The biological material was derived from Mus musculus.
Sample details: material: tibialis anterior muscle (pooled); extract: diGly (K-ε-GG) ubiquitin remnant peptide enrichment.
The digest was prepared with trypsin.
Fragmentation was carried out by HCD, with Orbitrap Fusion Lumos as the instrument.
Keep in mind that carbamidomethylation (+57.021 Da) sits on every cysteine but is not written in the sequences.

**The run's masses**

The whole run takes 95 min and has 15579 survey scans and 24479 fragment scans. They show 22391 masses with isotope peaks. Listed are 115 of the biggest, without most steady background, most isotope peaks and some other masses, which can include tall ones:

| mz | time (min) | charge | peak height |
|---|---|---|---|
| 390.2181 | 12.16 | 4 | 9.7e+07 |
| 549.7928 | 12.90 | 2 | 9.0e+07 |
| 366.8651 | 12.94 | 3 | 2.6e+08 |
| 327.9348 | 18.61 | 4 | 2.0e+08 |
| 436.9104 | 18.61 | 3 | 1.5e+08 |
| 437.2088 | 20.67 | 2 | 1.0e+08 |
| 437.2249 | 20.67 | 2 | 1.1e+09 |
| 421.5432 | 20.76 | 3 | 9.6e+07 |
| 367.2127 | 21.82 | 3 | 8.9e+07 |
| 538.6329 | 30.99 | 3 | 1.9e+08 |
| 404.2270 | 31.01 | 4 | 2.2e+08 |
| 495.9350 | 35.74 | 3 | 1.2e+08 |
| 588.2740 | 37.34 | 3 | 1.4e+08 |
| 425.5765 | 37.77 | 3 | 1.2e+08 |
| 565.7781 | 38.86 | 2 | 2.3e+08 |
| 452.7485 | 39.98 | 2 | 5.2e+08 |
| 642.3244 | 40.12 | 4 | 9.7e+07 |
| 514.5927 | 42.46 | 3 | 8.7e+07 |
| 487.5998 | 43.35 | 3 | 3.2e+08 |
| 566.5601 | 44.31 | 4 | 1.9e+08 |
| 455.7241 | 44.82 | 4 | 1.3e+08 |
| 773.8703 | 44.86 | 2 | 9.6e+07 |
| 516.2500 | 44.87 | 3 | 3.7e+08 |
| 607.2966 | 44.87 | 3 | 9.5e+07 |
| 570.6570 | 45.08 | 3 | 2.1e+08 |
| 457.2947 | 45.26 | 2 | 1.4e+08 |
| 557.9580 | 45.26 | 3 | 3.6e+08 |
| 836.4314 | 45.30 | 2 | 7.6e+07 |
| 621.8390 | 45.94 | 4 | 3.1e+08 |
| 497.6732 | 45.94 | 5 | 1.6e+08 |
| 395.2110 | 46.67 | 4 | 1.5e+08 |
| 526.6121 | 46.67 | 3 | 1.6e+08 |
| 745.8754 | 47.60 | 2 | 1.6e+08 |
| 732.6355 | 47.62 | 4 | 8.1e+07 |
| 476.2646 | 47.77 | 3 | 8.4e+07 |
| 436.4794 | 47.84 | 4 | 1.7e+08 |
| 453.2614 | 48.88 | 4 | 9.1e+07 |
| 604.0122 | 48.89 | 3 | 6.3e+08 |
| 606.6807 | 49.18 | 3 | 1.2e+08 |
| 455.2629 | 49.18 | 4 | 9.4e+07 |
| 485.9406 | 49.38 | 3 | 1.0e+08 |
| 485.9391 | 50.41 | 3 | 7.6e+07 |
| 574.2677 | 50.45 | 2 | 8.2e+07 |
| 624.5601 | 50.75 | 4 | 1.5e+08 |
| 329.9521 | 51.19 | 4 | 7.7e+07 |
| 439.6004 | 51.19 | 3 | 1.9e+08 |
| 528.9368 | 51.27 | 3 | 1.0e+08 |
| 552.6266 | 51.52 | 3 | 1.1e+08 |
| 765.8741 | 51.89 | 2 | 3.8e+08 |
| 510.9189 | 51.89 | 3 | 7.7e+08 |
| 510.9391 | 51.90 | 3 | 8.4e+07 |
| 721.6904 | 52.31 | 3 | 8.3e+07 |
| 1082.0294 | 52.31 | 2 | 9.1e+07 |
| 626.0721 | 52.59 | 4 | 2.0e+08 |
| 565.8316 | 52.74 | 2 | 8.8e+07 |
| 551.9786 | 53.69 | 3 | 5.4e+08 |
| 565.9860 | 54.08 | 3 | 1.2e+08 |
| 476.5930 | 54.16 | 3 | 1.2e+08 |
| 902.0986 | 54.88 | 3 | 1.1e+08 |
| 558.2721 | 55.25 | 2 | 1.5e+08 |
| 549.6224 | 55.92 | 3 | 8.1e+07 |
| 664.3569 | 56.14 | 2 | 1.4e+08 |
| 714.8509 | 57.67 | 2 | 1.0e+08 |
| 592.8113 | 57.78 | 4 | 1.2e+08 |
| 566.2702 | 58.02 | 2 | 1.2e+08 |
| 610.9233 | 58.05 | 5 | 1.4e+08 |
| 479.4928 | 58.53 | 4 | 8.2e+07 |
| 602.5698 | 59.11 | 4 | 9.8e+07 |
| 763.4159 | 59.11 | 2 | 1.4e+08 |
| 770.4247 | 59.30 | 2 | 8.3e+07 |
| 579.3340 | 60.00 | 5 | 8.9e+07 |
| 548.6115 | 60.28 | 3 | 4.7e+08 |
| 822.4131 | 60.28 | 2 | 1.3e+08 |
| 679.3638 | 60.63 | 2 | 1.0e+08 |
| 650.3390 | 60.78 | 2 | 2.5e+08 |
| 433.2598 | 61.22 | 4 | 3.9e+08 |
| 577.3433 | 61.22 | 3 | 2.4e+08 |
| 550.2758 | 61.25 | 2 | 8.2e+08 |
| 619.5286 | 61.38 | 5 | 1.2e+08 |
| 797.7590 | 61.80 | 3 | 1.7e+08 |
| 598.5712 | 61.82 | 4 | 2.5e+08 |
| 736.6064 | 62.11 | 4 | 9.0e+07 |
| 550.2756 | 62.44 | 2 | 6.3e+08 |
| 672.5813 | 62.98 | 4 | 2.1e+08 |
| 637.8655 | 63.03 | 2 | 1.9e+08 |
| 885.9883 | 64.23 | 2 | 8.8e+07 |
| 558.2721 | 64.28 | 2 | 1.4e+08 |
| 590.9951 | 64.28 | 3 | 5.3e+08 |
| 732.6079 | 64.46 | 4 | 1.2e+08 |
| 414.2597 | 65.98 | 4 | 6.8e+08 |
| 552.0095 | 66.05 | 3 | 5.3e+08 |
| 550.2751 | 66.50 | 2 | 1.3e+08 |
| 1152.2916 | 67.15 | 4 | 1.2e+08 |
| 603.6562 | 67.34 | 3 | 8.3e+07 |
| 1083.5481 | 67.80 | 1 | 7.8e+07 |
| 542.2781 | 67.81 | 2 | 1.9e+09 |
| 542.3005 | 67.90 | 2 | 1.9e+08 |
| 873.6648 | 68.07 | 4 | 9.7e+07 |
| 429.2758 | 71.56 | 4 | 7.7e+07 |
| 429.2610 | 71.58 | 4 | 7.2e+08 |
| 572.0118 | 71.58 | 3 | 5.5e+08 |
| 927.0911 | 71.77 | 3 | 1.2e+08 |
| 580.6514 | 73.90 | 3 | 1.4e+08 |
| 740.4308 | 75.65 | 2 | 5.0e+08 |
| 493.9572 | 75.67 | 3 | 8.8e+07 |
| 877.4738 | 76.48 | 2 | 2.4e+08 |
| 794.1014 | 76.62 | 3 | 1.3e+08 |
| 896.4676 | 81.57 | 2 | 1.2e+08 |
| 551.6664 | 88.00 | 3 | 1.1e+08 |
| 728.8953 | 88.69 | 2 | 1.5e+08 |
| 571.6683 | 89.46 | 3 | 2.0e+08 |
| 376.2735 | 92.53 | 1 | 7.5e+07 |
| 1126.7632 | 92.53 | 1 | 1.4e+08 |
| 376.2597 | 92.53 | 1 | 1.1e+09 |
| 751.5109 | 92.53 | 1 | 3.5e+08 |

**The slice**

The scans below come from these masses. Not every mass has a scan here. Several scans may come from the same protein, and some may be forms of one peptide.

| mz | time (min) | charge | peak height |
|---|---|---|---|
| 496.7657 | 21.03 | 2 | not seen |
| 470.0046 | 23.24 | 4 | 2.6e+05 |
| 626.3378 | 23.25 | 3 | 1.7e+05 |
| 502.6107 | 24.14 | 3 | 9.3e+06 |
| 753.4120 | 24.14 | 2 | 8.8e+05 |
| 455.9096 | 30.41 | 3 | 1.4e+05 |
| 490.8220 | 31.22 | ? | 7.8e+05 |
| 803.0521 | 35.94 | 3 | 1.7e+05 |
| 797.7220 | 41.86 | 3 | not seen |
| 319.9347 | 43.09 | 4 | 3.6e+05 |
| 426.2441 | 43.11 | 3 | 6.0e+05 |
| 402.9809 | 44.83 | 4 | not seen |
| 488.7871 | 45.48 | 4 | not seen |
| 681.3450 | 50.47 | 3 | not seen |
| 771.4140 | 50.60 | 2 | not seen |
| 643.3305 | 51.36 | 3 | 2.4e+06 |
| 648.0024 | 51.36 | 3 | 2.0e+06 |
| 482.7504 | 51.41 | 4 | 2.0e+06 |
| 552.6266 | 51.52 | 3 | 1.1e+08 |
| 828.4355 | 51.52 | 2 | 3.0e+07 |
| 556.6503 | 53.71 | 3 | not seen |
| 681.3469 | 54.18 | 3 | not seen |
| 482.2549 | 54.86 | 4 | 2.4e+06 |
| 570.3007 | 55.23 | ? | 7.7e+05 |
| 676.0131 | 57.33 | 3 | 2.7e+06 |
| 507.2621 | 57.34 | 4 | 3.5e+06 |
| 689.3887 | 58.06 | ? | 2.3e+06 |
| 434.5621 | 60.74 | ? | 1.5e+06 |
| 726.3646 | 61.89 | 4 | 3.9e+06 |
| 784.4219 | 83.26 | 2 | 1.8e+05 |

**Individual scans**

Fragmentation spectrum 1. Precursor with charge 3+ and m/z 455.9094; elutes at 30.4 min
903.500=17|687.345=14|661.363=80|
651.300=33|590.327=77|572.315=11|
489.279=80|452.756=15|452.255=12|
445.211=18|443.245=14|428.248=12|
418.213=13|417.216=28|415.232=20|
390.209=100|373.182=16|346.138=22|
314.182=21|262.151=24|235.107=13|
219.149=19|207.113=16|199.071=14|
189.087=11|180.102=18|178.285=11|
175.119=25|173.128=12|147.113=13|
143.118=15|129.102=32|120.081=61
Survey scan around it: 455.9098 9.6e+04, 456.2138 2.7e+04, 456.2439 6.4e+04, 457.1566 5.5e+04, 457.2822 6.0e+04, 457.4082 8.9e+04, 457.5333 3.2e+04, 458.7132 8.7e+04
Proposed sequence: ESFVK[GG]ATVQSR
Probability: 99%
Peaks accounted for:
immonium F 120.081
y1 175.119
a2 189.087
b2-H2O 199.071
int(SF-CO) 207.113
int(SF) 235.107
y2 262.151
int(K[GG]A) 314.182
b3-H2O 346.138
y3-NH3 373.182
y3 390.209
int(K[GG]AT) 415.232
y7-H2O++ 443.245
b4-H2O 445.211
y7++ 452.255
y4 489.279
y5-H2O 572.315
y5 590.327
y6 661.363
b5-H2O 687.345
y7 903.500

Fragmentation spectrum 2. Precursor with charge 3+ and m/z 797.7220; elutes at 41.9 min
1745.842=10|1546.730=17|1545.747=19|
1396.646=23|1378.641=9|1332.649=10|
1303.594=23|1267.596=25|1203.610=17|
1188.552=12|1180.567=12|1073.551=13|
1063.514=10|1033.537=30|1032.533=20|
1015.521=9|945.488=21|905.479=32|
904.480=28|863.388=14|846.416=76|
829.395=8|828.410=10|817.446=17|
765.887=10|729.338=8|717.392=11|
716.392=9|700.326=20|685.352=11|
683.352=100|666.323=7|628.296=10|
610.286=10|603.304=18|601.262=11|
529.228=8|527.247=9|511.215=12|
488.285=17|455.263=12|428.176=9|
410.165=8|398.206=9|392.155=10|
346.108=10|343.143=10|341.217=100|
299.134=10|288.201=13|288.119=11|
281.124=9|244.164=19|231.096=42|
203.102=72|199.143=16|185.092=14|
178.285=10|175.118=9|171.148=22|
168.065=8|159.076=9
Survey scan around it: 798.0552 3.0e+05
Proposed sequence: TEGGTTVTVK[GG]DDQVYPMNPPK
Probability: 99%
Peaks accounted for:
int(GT) 159.076
a2 203.102
b2 231.096
y2 244.164
b3 288.119
y3 341.217
int(PMN) 343.143
b5-H2O 428.176
y4 455.263
b6-H2O 529.228
b7-H2O 628.296
y6-NH3 666.323
y6 683.352
b8-H2O 729.338
b9-H2O 828.410
y7-NH3 829.395
b9 846.416
y8 945.488
y9 1073.551
y10 1188.552
y11 1303.594
b14 1545.747
y14 1745.842

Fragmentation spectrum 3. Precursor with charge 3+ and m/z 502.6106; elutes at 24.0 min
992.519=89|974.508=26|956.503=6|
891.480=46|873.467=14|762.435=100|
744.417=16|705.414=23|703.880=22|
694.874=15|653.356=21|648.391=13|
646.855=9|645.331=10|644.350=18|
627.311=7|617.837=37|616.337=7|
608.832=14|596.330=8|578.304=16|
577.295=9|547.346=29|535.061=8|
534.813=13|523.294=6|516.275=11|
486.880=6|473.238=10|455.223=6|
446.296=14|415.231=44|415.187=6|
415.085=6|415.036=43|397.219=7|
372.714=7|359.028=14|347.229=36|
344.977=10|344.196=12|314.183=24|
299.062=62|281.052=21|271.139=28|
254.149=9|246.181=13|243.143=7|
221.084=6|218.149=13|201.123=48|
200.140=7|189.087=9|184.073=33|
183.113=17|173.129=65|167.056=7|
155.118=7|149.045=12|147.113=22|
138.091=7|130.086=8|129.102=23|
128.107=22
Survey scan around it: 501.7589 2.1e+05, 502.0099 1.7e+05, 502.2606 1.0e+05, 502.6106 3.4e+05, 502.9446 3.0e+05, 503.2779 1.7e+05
Proposed sequence: VTAK[GG]TEGGTTVTVK
Probability: 99%
Peaks accounted for:
y1-H2O 129.102
y1-NH3 130.086
y1 147.113
a2 173.129
b2-H2O 183.113
b2 201.123
y2 246.181
b3-H2O 254.149
int(AK[GG]) 314.183
y3 347.229
y8-H2O++ 372.714
int(TAK[GG]-H2O) 397.219
int(TAK[GG]) 415.231
y4 446.296
int(K[GG]TE-H2O) 455.223
int(K[GG]TE) 473.238
int(TAK[GG]T) 516.275
y5 547.346
y11-H2O++ 608.832
y11++ 617.837
y12-H2O++ 644.350
y6 648.391
y12++ 653.356
y13-H2O++ 694.874
y13++ 703.880
y7 705.414
y8-H2O 744.417
y8 762.435
y9-H2O 873.467
y9 891.480
y10-H2O 974.508
y10 992.519

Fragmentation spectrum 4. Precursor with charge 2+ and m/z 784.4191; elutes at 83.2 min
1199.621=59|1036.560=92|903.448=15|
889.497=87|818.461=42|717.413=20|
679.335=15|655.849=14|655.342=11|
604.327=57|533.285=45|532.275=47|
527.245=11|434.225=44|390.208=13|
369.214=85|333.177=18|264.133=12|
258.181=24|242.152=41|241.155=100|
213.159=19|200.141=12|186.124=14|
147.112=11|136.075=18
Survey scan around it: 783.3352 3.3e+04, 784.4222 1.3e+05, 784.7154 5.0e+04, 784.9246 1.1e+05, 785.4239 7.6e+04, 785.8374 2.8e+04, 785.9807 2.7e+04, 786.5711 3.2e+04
Proposed sequence: [Formyl]-VIQYFATIAVTGEK
Probability: 90%
Peaks accounted for:
immonium Y 136.075
y1 147.112
a2 213.159
b2 241.155
int(IQ) 242.152
y3 333.177
b3 369.214
y4 434.225
b4 532.275
y5 533.285
y6 604.327
y12-H2O++ 655.342
y12-H2O++ 13C 655.849
b5 679.335
y7 717.413
y8 818.461
y9 889.497
y10 1036.560
y11 1199.621

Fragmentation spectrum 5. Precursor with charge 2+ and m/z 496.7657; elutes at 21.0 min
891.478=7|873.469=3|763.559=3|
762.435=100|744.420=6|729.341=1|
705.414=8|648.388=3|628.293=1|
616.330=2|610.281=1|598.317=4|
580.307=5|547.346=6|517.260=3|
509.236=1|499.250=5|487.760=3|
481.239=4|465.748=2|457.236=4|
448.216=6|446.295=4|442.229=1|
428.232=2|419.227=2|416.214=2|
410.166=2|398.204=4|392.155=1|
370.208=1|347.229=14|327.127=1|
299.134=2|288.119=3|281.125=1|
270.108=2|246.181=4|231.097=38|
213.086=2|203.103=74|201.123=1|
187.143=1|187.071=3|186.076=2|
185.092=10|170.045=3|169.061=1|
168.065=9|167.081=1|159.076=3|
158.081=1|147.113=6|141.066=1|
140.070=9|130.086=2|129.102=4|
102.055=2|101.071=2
Compared with scan 3, the neutral mass is about 513.29 Da lighter. Recurring here: that scan's y2, y3, y4, y5, y6, y7, y8 and y9.
Proposed sequence: TEGGTTVTVK
Probability: 99%
Peaks accounted for:
immonium E 102.055
y1-H2O 129.102
y1-NH3 130.086
int(GT-H2O) 141.066
y1 147.113
int(GT) 159.076
int(EG-H2O) 169.061
int(EG) 187.071
int(TV) 201.123
a2 203.103
b2-H2O 213.086
b2 231.097
y2 246.181
b3-H2O 270.108
b3 288.119
b4-H2O 327.127
y3 347.229
y4 446.295
prec-H2O++ 487.760
y5 547.346
b7-H2O 628.293
y6 648.388
y7 705.414
b8-H2O 729.341
y8-H2O 744.420
y8 762.435
y9-H2O 873.469
y9 891.478

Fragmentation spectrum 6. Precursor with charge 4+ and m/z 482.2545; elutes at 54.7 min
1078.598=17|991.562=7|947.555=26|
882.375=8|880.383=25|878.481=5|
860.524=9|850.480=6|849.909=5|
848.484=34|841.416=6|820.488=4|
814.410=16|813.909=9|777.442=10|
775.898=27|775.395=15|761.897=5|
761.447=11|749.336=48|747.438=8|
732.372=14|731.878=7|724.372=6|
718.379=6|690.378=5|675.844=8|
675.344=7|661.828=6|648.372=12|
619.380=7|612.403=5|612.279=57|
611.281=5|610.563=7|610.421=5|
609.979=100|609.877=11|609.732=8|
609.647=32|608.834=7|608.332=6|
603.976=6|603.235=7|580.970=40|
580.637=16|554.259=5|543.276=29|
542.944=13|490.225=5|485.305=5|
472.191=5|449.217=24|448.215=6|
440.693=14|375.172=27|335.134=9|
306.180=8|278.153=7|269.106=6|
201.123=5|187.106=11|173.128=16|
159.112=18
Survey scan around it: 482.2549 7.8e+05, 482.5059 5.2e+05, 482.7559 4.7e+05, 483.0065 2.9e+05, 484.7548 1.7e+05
Proposed sequence: VSIYK[Methyl]LTGAVMHYGNMK
Probability: 85%
Other contenders: something unlisted (15%)
Peaks accounted for:
a2 159.112
b2 187.106
y2 278.153
int(YGN) 335.134
y6++ 375.172
y7++ 440.693
y4 449.217
int(HYGN) 472.191
y8++ 490.225
y14+++ 542.944
y10++ 554.259
y15+++ 580.637
y16+++ 609.647
y5 612.279
y13++ 732.372
y6 749.336
y14++ 813.909
y14++ 13C 814.410
y7 880.383
b9 947.555

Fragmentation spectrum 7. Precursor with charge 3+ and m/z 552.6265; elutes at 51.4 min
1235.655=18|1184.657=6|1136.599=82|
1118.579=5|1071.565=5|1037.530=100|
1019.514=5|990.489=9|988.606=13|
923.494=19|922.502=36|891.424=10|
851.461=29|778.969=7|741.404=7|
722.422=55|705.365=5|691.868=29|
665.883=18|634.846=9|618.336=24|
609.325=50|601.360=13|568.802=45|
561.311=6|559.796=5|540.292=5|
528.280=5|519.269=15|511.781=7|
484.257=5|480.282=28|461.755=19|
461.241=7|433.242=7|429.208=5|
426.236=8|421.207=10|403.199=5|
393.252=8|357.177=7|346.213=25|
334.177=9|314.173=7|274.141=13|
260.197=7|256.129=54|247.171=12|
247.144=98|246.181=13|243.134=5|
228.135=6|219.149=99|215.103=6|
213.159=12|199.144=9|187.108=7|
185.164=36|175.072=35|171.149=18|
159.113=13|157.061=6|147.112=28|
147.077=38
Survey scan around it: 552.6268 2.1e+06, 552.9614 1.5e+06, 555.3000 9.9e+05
Proposed sequence: SSVFVVDAK[GG]ESFVK
Probability: 99%
Peaks accounted for:
a2 147.077
y1 147.112
b2-H2O 157.061
int(SV-CO) 159.113
int(VV-CO) 171.149
b2 175.072
int(SV) 187.108
int(VV) 199.144
int(VD) 215.103
int(VF-CO) 219.149
y2 246.181
int(VF) 247.144
b3-H2O 256.129
b3 274.141
int(VVD) 314.173
int(SVF) 334.177
int(VFV) 346.213
y3 393.252
b4-H2O 403.199
b4 421.207
y6++ 426.236
int(DAK[GG]) 429.208
int(SVFV) 433.242
int(FVVD) 461.241
y7++ 461.755
y4 480.282
y8++ 519.269
int(VDAK[GG]) 528.280
y9-H2O++ 559.796
y9++ 568.802
y5 609.325
y10++ 618.336
y11++ 691.868
y12++ 741.404
y6 851.461
y7 922.502
y8-H2O 1019.514
y8 1037.530
y9-H2O 1118.579
y9 1136.599
y10 1235.655

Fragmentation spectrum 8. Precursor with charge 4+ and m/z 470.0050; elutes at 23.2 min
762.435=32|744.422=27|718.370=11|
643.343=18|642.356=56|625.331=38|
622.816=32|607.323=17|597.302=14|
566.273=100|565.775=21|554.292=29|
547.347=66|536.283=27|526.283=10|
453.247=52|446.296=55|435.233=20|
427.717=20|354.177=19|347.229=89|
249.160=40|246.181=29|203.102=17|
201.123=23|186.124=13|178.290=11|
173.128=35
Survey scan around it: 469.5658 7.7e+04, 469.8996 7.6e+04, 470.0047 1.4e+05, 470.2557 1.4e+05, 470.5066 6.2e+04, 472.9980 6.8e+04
Relative to scan 3, the neutral mass is about 371.18 Da heavier. Shared peaks include that scan's y2, y3, y4, y5 and y8.
Proposed sequence: EGGKVTAK[GG]TEGGTTVTVK
Probability: 90%
Peaks accounted for:
int(VT-CO) 173.128
int(GK) 186.124
int(VT) 201.123
int(TT) 203.102
y2 246.181
y3 347.229
b4-H2O 354.177
y4 446.296
b5-H2O 453.247
y5 547.347
b6-H2O 554.292
b7-H2O 625.331
b7 643.343
y8-H2O 744.422
y8 762.435

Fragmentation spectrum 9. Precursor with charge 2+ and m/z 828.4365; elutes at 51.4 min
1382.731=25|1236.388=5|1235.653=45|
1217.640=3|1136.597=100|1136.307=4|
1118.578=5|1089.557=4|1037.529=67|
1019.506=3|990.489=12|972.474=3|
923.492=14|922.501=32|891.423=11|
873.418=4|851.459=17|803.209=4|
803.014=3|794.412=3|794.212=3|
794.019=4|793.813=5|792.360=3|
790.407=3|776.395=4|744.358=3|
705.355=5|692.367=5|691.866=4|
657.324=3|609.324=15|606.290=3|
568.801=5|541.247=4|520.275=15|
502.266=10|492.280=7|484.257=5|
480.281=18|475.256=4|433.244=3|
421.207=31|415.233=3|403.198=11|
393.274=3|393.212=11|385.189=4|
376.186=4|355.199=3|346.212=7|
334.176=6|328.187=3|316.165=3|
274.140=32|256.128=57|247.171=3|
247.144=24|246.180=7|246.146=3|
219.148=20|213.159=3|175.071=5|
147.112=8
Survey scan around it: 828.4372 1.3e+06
The same neutral mass as scan 7, in a different charge state and at about the same time. The peaks in common include that scan's y5, y6, y7, y8, y9, y9++, y10 and y11++.
Proposed sequence: SSVFVVDAK[GG]ESFVK
Probability: 99%
Peaks accounted for:
y1 147.112
b2 175.071
int(VF-CO) 219.148
a3 246.146
y2 246.180
int(VF) 247.144
b3-H2O 256.128
b3 274.140
int(SVF-H2O) 316.165
int(SVF) 334.176
int(VFV) 346.212
a4 393.212
b4-H2O 403.198
b4 421.207
int(SVFV) 433.244
y4 480.281
a5 492.280
b5-H2O 502.266
b5 520.275
y9++ 568.801
int(K[GG]ESF) 606.290
y5 609.324
y11++ 691.866
y11++ 13C 692.367
y13-NH3++ 776.395
y6 851.459
y7 922.501
y8-H2O 1019.506
y8 1037.529
y9-H2O 1118.578
y9 1136.597
y10-H2O 1217.640
y10 1235.653
y11 1382.731

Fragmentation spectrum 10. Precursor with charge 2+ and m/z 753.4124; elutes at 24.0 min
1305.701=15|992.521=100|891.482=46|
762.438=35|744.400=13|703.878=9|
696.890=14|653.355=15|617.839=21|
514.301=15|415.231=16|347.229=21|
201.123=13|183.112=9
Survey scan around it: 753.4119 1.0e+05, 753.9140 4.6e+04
The same neutral mass as scan 3, in a different charge state and at about the same time. The peaks in common include scan 3's b2, y3, y8, y9, y10, y11++, y12++ and y13++.
Proposed sequence: VTAK[GG]TEGGTTVTVK
Probability: 99%
Peaks accounted for:
b2-H2O 183.112
b2 201.123
y3 347.229
int(TAK[GG]) 415.231
b4 514.301
y11++ 617.839
y12++ 653.355
y13++ 703.878
b6 744.400
y8 762.438
y9 891.482
y10 992.521
y12 1305.701

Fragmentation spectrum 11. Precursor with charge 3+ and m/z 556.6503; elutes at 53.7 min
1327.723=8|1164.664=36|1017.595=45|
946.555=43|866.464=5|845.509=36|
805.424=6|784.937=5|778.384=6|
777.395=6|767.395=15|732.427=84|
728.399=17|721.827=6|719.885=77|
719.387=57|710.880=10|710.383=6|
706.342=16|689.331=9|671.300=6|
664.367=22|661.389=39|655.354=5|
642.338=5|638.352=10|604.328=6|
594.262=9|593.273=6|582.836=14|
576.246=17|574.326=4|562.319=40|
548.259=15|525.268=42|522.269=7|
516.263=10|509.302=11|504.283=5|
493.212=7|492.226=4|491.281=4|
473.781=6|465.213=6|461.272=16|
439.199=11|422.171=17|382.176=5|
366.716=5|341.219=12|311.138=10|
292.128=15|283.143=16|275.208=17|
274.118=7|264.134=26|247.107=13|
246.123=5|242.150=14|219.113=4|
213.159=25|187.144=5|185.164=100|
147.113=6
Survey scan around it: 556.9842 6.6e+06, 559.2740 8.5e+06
Proposed sequence: VIQYFATIAVTGEKK
Probability: 99%
Peaks accounted for:
y1 147.113
a2 185.164
b2 213.159
int(FA) 219.113
int(IQ) 242.150
int(QY-CO) 264.134
y2 275.208
int(YF-CO) 283.143
int(QY) 292.128
int(YF) 311.138
b3 341.219
y7++ 366.716
int(YFA) 382.176
int(QYF) 439.199
y4 461.272
y9++ 473.781
b4 504.283
y10++ 509.302
y5 562.319
y11-NH3++ 574.326
y11++ 582.836
y12-H2O++ 655.354
y6 661.389
y12++ 664.367
y13-H2O++ 719.387
y13-NH3++ 719.885
y13++ 728.399
y7 732.427
y14++ 784.937
b7-H2O 805.424
y8 845.509
y9 946.555
y10 1017.595
y11 1164.664
y12 1327.723

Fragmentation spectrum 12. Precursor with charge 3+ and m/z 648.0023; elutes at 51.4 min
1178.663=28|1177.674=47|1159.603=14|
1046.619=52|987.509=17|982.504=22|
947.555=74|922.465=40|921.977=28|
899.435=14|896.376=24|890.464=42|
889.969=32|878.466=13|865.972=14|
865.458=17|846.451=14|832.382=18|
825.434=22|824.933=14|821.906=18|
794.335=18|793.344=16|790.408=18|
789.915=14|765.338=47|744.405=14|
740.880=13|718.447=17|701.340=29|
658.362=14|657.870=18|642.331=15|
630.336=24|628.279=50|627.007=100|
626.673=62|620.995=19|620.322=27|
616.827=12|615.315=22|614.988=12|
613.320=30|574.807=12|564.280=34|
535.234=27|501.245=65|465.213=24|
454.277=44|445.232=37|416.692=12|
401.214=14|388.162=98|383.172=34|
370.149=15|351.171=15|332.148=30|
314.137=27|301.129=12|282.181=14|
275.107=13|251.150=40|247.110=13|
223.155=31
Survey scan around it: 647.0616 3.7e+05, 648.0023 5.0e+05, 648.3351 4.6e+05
Compared with scan 6, the neutral mass is about 16.00 Da heavier. Shared peaks include scan 6's b9. Moved by the same mass, divided by the ion's charge: scan 6's y4 to 465.213, y5 to 628.279, y6 to 765.338, y6++ to 383.172, y7 to 896.376.
Proposed sequence: VSIYK[Methyl]LTGAVMHYGNM[Oxidation]K
Probability: 85%
Other contenders: something unlisted (15%)
Peaks accounted for:
b3-H2O 282.181
y6-CH4SO++ 351.171
y6++ 383.172
y4-CH4SO 401.214
y4 465.213
y5-CH4SO 564.280
prec-CH4SO+++ 626.673
prec-CH4SO+++ 13C 627.007
y5 628.279
prec-NH3+++ 642.331
b12++ 657.870
y6-CH4SO 701.340
b6 718.447
y6 765.338
y14-CH4SO++ 789.915
y14++ 821.906
b15++ 824.933
b15++ 13C 825.434
y7-CH4SO 832.382
y15-CH4SO++ 846.451
y15++ 878.466
y16-CH4SO++ 889.969
y16-CH4SO++ 13C 890.464
y7 896.376
y16++ 921.977
b9 947.555
b10 1046.619
b11 1177.674

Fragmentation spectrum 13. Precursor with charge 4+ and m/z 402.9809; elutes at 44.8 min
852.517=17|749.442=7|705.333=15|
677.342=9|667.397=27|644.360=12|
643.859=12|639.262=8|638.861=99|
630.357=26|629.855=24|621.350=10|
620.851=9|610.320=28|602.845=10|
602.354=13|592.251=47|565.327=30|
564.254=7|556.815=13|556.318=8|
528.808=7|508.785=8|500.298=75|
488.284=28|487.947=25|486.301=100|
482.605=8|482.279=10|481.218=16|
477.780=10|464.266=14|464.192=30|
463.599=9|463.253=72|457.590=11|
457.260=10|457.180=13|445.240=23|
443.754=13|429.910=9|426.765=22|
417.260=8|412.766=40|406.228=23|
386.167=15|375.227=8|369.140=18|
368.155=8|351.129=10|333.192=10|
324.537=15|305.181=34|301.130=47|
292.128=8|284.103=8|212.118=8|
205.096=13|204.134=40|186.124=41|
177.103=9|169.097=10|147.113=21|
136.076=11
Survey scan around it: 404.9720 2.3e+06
Proposed sequence: FGKFIRIHFGTTGK
Probability: 99%
Peaks accounted for:
y1 147.113
a2 177.103
y2-H2O 186.124
y2 204.134
b2 205.096
y3 305.181
b3 333.192
b6++ 375.227
y4 406.228
int(FIR) 417.260
y5-H2O 445.240
y5 463.253
y13+++ 487.947
y13+++ 13C 488.284
b8++ 500.298
y9++ 508.785
y10-H2O++ 556.318
y10-NH3++ 556.815
y10++ 565.327
y6 610.320
y11-H2O++ 629.855
y11-H2O++ 13C 630.357
y11++ 638.861
b11-H2O++ 643.859
b11-NH3++ 644.360
b6 749.442

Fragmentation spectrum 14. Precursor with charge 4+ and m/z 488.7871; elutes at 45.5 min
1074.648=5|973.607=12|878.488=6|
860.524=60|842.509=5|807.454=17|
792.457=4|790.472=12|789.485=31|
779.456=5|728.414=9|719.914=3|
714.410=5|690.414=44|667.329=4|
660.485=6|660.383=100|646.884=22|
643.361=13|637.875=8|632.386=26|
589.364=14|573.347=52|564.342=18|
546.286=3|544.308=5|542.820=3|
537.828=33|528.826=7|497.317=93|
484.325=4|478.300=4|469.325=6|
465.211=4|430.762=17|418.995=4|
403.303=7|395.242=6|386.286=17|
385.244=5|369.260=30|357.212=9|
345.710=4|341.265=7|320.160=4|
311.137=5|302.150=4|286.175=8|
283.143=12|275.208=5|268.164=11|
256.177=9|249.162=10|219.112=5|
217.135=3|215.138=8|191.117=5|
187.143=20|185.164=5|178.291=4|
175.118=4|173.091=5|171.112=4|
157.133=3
Proposed sequence: RVIQYFATIAVTGEKKK
Probability: 99%
Peaks accounted for:
int(AV) 171.112
int(AT) 173.091
int(TI-CO) 187.143
int(FA-CO) 191.117
int(TI) 215.138
int(FA) 219.112
b4++ 249.162
b2 256.177
int(ATI-H2O) 268.164
y2 275.208
int(YF-CO) 283.143
int(ATI) 286.175
int(FAT-H2O) 302.150
int(YF) 311.137
int(FAT) 320.160
a3 341.265
y6++ 345.710
int(ATIA) 357.212
b3 369.260
int(TIAV) 385.244
y7++ 395.242
y3 403.303
y8++ 430.762
a4 469.325
y9-H2O++ 478.300
b4 497.317
y10-H2O++ 528.826
y10++ 537.828
y11-H2O++ 564.342
y11++ 573.347
y5 589.364
a5 632.386
y12-H2O++ 637.875
b5-NH3 643.361
y12++ 646.884
b5 660.383
y6 690.414
y13++ 728.414
a6 779.456
y7 789.485
b6 807.454
y8-H2O 842.509
y8 860.524
b7 878.488
y9 973.607
y10 1074.648

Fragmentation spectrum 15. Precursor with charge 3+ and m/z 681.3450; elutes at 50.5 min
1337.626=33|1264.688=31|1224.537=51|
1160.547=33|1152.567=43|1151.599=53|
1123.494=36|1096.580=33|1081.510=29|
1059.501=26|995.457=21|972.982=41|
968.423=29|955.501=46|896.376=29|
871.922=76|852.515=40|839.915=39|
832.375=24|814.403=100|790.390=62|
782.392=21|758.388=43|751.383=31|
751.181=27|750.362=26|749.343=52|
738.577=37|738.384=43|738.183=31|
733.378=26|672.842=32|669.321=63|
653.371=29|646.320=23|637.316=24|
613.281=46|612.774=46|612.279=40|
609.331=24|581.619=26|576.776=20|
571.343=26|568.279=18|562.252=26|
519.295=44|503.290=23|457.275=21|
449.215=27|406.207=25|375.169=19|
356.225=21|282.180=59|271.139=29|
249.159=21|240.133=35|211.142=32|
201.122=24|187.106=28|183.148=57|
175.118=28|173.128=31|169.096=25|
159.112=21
Against scan 6, this peptide measures about 116.02 Da heavier. The peaks in common include that scan's b2, y4, y5, y6 and y6++. Shifted by that mass, divided by the ion's charge: scan 6's y13++ to 790.390, y14++ to 871.922.
Proposed sequence: VSIYK[GG]LTGAVM[Oxidation]HYGNMK
Probability: 99%
Peaks accounted for:
a2 159.112
b2-H2O 169.096
b2 187.106
b3-H2O 282.180
y6++ 375.169
y4 449.215
int(K[GG]LT) 457.275
y10++ 562.252
y5 612.279
y11++ 612.774
y11++ 13C 613.281
y12-CH4SO++ 637.316
y12++ 669.321
y6 749.343
y13-CH4SO++ 758.388
y13++ 790.390
y7-CH4SO 832.375
y14-CH4SO++ 839.915
y14++ 871.922
y7 896.376
y8 995.457
y10-CH4SO 1059.501
y10 1123.494
y11-CH4SO 1160.547
y11 1224.537
y12 1337.626

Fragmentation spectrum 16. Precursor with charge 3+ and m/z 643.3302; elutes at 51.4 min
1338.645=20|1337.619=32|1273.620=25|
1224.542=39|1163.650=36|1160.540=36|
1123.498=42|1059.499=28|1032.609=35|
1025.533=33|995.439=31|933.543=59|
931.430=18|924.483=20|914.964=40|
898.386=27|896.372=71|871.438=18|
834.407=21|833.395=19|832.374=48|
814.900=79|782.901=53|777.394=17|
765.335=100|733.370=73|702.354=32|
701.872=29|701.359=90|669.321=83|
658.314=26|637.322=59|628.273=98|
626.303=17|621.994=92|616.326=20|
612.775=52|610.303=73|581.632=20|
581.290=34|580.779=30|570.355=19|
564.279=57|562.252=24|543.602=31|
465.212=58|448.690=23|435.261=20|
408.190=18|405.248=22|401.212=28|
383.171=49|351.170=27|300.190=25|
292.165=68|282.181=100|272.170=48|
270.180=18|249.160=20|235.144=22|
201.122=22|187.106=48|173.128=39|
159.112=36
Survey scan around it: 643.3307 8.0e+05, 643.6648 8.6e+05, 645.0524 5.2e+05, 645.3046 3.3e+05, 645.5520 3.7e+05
Relative to scan 12, this peptide measures about 14.02 Da lighter. The peaks in common include scan 12's y4, y5, y6, y6++ and y7. Moved by the same mass, divided by the ion's charge: that scan's b9 to 933.543, b10 to 1032.609, b11 to 1163.650, y14++ to 814.900, y15++ to 871.438.
Proposed sequence: VSIYKLTGAVMHYGNM[Oxidation]K
Probability: 99%
Peaks accounted for:
a2 159.112
int(SI-CO) 173.128
b2 187.106
int(SI) 201.122
b3-H2O 282.181
int(YK) 292.165
b3 300.190
y6-CH4SO++ 351.170
y6++ 383.171
y4-CH4SO 401.212
int(IYK) 405.248
y3 408.190
y7++ 448.690
y4 465.212
y14+++ 543.602
y10++ 562.252
y5-CH4SO 564.279
y11-CH4SO++ 580.779
y16+++ 610.303
y11++ 612.775
prec-CH4SO+++ 621.994
y5 628.273
prec-H2O+++ 637.322
y12++ 669.321
y13++ 733.370
y6 765.335
y14-CH4SO++ 782.901
y14++ 814.900
y7-CH4SO 832.374
y15++ 871.438
y7 896.372
y16++ 914.964
b9 933.543
y8 995.439
b10 1032.609
y10-CH4SO 1059.499
y10 1123.498
y11-CH4SO 1160.540
b11 1163.650
y11 1224.542
y12 1337.619

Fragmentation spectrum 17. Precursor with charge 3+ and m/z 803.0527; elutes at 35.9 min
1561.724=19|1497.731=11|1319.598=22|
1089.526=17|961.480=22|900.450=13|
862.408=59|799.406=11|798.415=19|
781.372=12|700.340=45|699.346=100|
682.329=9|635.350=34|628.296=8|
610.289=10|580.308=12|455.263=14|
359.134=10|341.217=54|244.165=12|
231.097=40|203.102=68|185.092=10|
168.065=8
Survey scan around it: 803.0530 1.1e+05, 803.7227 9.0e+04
Relative to scan 2, this peptide measures about 15.99 Da heavier. Recurring here: that scan's b2, y2, y3 and y4. Moved by the same mass: scan 2's y6 to 699.346, y8 to 961.480, y9 to 1089.526, y11 to 1319.598.
Proposed sequence: TEGGTTVTVK[GG]DDQVYPM[Oxidation]NPPK
Probability: 99%
Peaks accounted for:
a2 203.102
b2 231.097
y2 244.165
y3 341.217
y4 455.263
b7-H2O 628.296
y6-CH4SO 635.350
y6-NH3 682.329
y6 699.346
y12++ 781.372
y7-CH4SO 798.415
y7 862.408
y8 961.480
y9 1089.526
y11 1319.598
y12-CH4SO 1497.731
y12 1561.724

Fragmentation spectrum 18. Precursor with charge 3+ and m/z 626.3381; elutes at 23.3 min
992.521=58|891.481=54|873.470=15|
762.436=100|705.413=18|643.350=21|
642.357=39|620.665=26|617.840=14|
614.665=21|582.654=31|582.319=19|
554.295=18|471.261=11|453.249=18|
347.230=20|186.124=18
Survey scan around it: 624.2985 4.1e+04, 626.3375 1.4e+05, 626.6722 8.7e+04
Same neutral mass as scan 8, at another charge and at about the same time. Shared peaks include that scan's b7, y3 and y8.
Proposed sequence: EGGKVTAK[GG]TEGGTTVTVK
Probability: 90%
Peaks accounted for:
int(GK) 186.124
y3 347.230
b5-H2O 453.249
b5 471.261
b6-H2O 554.295
y11++ 617.840
prec-NH3+++ 620.665
b7 643.350
y7 705.413
y8 762.436
y9-H2O 873.470
y9 891.481
y10 992.521

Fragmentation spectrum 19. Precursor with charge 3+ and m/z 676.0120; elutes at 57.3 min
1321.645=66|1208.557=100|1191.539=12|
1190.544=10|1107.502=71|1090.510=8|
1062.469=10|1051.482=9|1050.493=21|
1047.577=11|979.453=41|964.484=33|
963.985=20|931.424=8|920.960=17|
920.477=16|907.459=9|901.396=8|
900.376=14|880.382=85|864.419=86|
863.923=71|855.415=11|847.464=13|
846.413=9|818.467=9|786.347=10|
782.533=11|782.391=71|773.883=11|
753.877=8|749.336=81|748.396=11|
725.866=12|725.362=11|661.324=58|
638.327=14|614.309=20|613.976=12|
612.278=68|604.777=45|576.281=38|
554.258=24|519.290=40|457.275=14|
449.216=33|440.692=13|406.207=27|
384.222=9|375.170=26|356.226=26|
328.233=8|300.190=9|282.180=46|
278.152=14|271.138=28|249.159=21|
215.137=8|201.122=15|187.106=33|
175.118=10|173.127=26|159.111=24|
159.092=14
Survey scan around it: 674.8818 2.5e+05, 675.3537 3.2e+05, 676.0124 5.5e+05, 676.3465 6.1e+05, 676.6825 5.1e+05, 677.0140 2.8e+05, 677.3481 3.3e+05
Relative to scan 15, the neutral mass is about 16.00 Da lighter. Shared peaks include that scan's b2, y4, y5, y6 and y6++. Shifted by that mass, divided by the ion's charge: that scan's y7 to 880.382, y8 to 979.453, y10 to 1107.502, y10++ to 554.258, y11 to 1208.557.
Proposed sequence: VSIYK[GG]LTGAVMHYGNMK
Probability: 99%
Peaks accounted for:
a2 159.111
int(SI-CO) 173.127
b2 187.106
int(SI) 201.122
int(LT) 215.137
y2 278.152
b3-H2O 282.180
b3 300.190
int(K[GG]L-CO) 328.233
int(K[GG]L) 356.226
y6++ 375.170
int(YK[GG]) 406.207
y7++ 440.692
y4 449.216
int(K[GG]LT) 457.275
int(IYK[GG]) 519.290
y10++ 554.258
y14+++ 576.281
y11++ 604.777
y5 612.278
y15+++ 613.976
y15+++ 13C 614.309
y12++ 661.324
y6 749.336
y13-NH3++ 773.883
y13++ 782.391
b6 818.467
y14-NH3++ 855.415
y14++ 863.923
y14++ 13C 864.419
y7 880.382
y15++ 920.477
y16++ 963.985
y16++ 13C 964.484
y8 979.453
b9 1047.577
y9 1050.493
y10 1107.502
y11-H2O 1190.544
y11-NH3 1191.539
y11 1208.557
y12 1321.645

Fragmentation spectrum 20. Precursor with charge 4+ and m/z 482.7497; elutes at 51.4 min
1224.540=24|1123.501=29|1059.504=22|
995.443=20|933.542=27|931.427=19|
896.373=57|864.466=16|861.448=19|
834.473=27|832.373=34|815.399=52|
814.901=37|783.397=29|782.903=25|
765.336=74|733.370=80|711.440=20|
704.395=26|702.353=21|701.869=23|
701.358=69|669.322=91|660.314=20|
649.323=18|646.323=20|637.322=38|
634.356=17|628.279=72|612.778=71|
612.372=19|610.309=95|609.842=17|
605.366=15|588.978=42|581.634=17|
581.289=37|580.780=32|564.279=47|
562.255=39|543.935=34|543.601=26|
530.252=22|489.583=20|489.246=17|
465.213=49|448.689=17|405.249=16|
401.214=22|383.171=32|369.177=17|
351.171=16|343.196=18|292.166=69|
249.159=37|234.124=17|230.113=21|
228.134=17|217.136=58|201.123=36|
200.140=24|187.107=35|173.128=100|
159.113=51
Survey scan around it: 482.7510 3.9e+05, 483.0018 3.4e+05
The same neutral mass as scan 16, in a different charge state and at about the same time. Recurring here: that scan's y10++, y11, y11++, y12++, y13++, y14++, y14+++ and y16+++.
Proposed sequence: VSIYKLTGAVMHYGNM[Oxidation]K
Probability: 99%
Peaks accounted for:
a2 159.113
int(SI-CO) 173.128
b2 187.107
int(SI) 201.123
int(GAV) 228.134
int(TGA) 230.113
int(YK) 292.166
int(LTGA) 343.196
y6-CH4SO++ 351.171
y6++ 383.171
y4-CH4SO 401.214
int(IYK) 405.249
y7++ 448.689
y4 465.213
y13+++ 489.246
y13+++ 13C 489.583
y10-CH4SO++ 530.252
y14+++ 543.601
y14+++ 13C 543.935
y10++ 562.255
y5-CH4SO 564.279
y11-CH4SO++ 580.780
y15+++ 581.289
y16+++ 610.309
y11++ 612.778
y5 628.279
y12-CH4SO++ 637.322
y12-H2O++ 660.314
y12++ 669.322
y13++ 733.370
y6 765.336
y14-CH4SO++ 782.903
y14++ 814.901
y14++ 13C 815.399
y7-CH4SO 832.373
y7 896.373
b9 933.542
y8 995.443
y10-CH4SO 1059.504
y10 1123.501
y11 1224.540

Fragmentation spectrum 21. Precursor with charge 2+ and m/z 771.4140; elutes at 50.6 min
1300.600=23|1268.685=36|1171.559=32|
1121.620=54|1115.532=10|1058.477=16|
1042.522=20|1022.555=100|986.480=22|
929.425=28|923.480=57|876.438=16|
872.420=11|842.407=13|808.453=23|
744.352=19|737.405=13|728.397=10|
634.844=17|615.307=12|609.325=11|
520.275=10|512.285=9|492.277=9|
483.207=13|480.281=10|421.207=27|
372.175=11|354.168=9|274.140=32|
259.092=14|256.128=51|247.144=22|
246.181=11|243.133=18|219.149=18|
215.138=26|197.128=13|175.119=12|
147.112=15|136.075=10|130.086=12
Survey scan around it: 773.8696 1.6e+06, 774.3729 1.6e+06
Compared with scan 7, this peptide measures about 114.04 Da lighter. Shared peaks include scan 7's b3, b4, y1, y2, y4 and y5. Shifted by that mass, divided by the ion's charge: scan 7's y7 to 808.453, y8 to 923.480, y9 to 1022.555, y10 to 1121.620, y11++ to 634.844.
Proposed sequence: SSVFVVDAKESFVK
Probability: 99%
Peaks accounted for:
y1-NH3 130.086
y1 147.112
int(VF-CO) 219.149
y2 246.181
int(VF) 247.144
b3-H2O 256.128
b3 274.140
b4 421.207
y4 480.281
a5 492.277
b5 520.275
y5 609.325
y11++ 634.844
y7 808.453
y8 923.480
y9 1022.555
y10 1121.620
y11 1268.685

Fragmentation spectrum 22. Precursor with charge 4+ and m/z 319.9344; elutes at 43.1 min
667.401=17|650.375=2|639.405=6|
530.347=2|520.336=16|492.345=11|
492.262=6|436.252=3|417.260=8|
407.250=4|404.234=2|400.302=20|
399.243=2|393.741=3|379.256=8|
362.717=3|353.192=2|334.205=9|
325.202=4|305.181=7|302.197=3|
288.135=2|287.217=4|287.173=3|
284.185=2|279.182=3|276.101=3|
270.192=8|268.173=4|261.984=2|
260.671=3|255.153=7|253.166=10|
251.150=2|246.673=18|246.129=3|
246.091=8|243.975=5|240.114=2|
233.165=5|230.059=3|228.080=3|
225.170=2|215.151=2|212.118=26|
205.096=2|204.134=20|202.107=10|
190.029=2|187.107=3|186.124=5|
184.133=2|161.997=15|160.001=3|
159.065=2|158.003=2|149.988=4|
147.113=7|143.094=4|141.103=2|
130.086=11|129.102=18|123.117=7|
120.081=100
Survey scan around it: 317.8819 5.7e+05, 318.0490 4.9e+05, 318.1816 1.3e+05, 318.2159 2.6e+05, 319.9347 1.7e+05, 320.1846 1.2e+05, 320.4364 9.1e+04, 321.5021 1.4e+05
Against scan 13, this peptide measures about 332.19 Da lighter. The peaks in common include that scan's y1, y2 and y3. Shifted by that mass, divided by the ion's charge: scan 13's b6 to 417.260 (b3 here), b8++ to 334.205 (b5++ here).
Proposed sequence: FIRIHFGTTGK
Probability: 99%
Peaks accounted for:
immonium F 120.081
y1-H2O 129.102
y1-NH3 130.086
y1 147.113
y2-H2O 186.124
y2-NH3 187.107
y2 204.134
int(FG) 205.096
a2 233.165
int(IH) 251.150
int(IR) 270.192
y3-H2O 287.173
y3 305.181
b5-H2O++ 325.202
b5++ 334.205
int(RIH) 407.250
b3 417.260
b7++ 436.252
int(IRIH) 520.336
b4 530.347
a5 639.405
b5-NH3 650.375
b5 667.401

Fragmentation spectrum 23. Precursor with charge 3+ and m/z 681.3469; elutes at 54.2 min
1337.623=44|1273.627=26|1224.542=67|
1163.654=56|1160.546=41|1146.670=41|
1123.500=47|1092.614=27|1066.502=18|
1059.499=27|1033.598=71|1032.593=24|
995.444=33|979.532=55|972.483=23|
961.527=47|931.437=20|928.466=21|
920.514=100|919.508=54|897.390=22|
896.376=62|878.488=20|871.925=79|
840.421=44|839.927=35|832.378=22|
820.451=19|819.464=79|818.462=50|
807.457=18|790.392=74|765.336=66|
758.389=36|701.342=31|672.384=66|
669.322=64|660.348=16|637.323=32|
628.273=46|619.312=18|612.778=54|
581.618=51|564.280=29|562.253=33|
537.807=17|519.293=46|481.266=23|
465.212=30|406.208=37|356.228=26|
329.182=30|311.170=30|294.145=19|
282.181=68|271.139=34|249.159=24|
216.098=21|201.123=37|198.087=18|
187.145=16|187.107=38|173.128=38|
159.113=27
The same precursor as scan 15, but 4 min later. A modification may sit on another residue here, which would move the fragments between the two sites. Recurring here: scan 15's y10, y10++, y11, y11++, y12, y12++, y13++ and y14++.
Proposed sequence: VSIYK[GG]LTGAVMHYGNM[Oxidation]K
Probability: 99%
Peaks accounted for:
a2 159.113
int(SI-CO) 173.128
b2 187.107
int(SI) 201.123
b3-H2O 282.181
y2 294.145
int(TGAV) 329.182
int(K[GG]L) 356.228
int(YK[GG]) 406.208
y4 465.212
int(IYK[GG]) 519.293
y10++ 562.253
y5-CH4SO 564.280
y14+++ 581.618
y11++ 612.778
y15+++ 619.312
y5 628.273
y12-CH4SO++ 637.323
y12++ 669.322
y13-CH4SO++ 758.389
y6 765.336
y13++ 790.392
b6 818.462
y7-CH4SO 832.378
y14++ 871.925
y7 896.376
b7 919.508
y15++ 928.466
y8 995.444
y10-CH4SO 1059.499
y10 1123.500
b10 1146.670
y11-CH4SO 1160.546
y11 1224.542
y12-CH4SO 1273.627
y12 1337.623

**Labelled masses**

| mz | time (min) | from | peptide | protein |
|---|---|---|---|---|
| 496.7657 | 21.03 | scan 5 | TEGGTTVTVK | Myh1 |
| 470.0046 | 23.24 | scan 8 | EGGKVTAK[GG]TEGGTTVTVK | Myh1 |
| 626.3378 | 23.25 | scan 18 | EGGKVTAK[GG]TEGGTTVTVK | Myh1 |
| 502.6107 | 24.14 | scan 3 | VTAK[GG]TEGGTTVTVK | Myh1 |
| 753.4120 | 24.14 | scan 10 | VTAK[GG]TEGGTTVTVK | Myh1 |
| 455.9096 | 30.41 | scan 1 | ESFVK[GG]ATVQSR | Myh1 |
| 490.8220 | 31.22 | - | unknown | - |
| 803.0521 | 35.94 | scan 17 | TEGGTTVTVK[GG]DDQVYPM[Oxidation]NPPK | Myh1 |
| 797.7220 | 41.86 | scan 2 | TEGGTTVTVK[GG]DDQVYPMNPPK | Myh1 |
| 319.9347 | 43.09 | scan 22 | FIRIHFGTTGK | Myh1 (or a close relative) |
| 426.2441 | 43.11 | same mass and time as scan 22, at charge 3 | FIRIHFGTTGK | Myh1 (or a close relative) |
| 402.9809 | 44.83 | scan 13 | FGKFIRIHFGTTGK | Myh1 (or a close relative) |
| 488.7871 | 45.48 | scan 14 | RVIQYFATIAVTGEKKK | Myh1 |
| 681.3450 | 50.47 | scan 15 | VSIYK[GG]LTGAVM[Oxidation]HYGNMK | Myh1 (or a close relative) |
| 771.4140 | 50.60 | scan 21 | SSVFVVDAKESFVK | Myh1 |
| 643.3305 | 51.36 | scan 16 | VSIYKLTGAVMHYGNM[Oxidation]K | Myh1 (or a close relative) |
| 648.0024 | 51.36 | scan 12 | VSIYK[Methyl]LTGAVMHYGNM[Oxidation]K | Myh1 (or a close relative) |
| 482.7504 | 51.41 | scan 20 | VSIYKLTGAVMHYGNM[Oxidation]K | Myh1 (or a close relative) |
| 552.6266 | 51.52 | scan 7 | SSVFVVDAK[GG]ESFVK | Myh1 |
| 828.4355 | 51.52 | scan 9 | SSVFVVDAK[GG]ESFVK | Myh1 |
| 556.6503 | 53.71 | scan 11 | VIQYFATIAVTGEKK | Myh1 |
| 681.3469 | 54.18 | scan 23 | VSIYK[GG]LTGAVMHYGNM[Oxidation]K | Myh1 (or a close relative) |
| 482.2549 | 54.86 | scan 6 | VSIYK[Methyl]LTGAVMHYGNMK | Myh1 (or a close relative) |
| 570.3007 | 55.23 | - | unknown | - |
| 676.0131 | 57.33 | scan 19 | VSIYK[GG]LTGAVMHYGNMK | Myh1 (or a close relative) |
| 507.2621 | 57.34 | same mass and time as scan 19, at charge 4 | VSIYK[GG]LTGAVMHYGNMK | Myh1 (or a close relative) |
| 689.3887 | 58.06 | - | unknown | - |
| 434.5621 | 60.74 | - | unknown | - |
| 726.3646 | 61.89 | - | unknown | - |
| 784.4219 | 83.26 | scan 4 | [Formyl]-VIQYFATIAVTGEK | Myh1 |

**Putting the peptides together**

- Scans 1, 2, 3, 4, 5, 6, 7, 8, 9, 10, 11, 12, 13, 14, 15, 16, 17, 18, 19, 20, 21, 22 and 23: 12 peptides of Myosin-1 (Myh1, Q5SX40). These scans cover residues 36-84, 191-207, 247-260 and 350-366 of its 1942 residues. 3 of the peptides could also come from a close relative.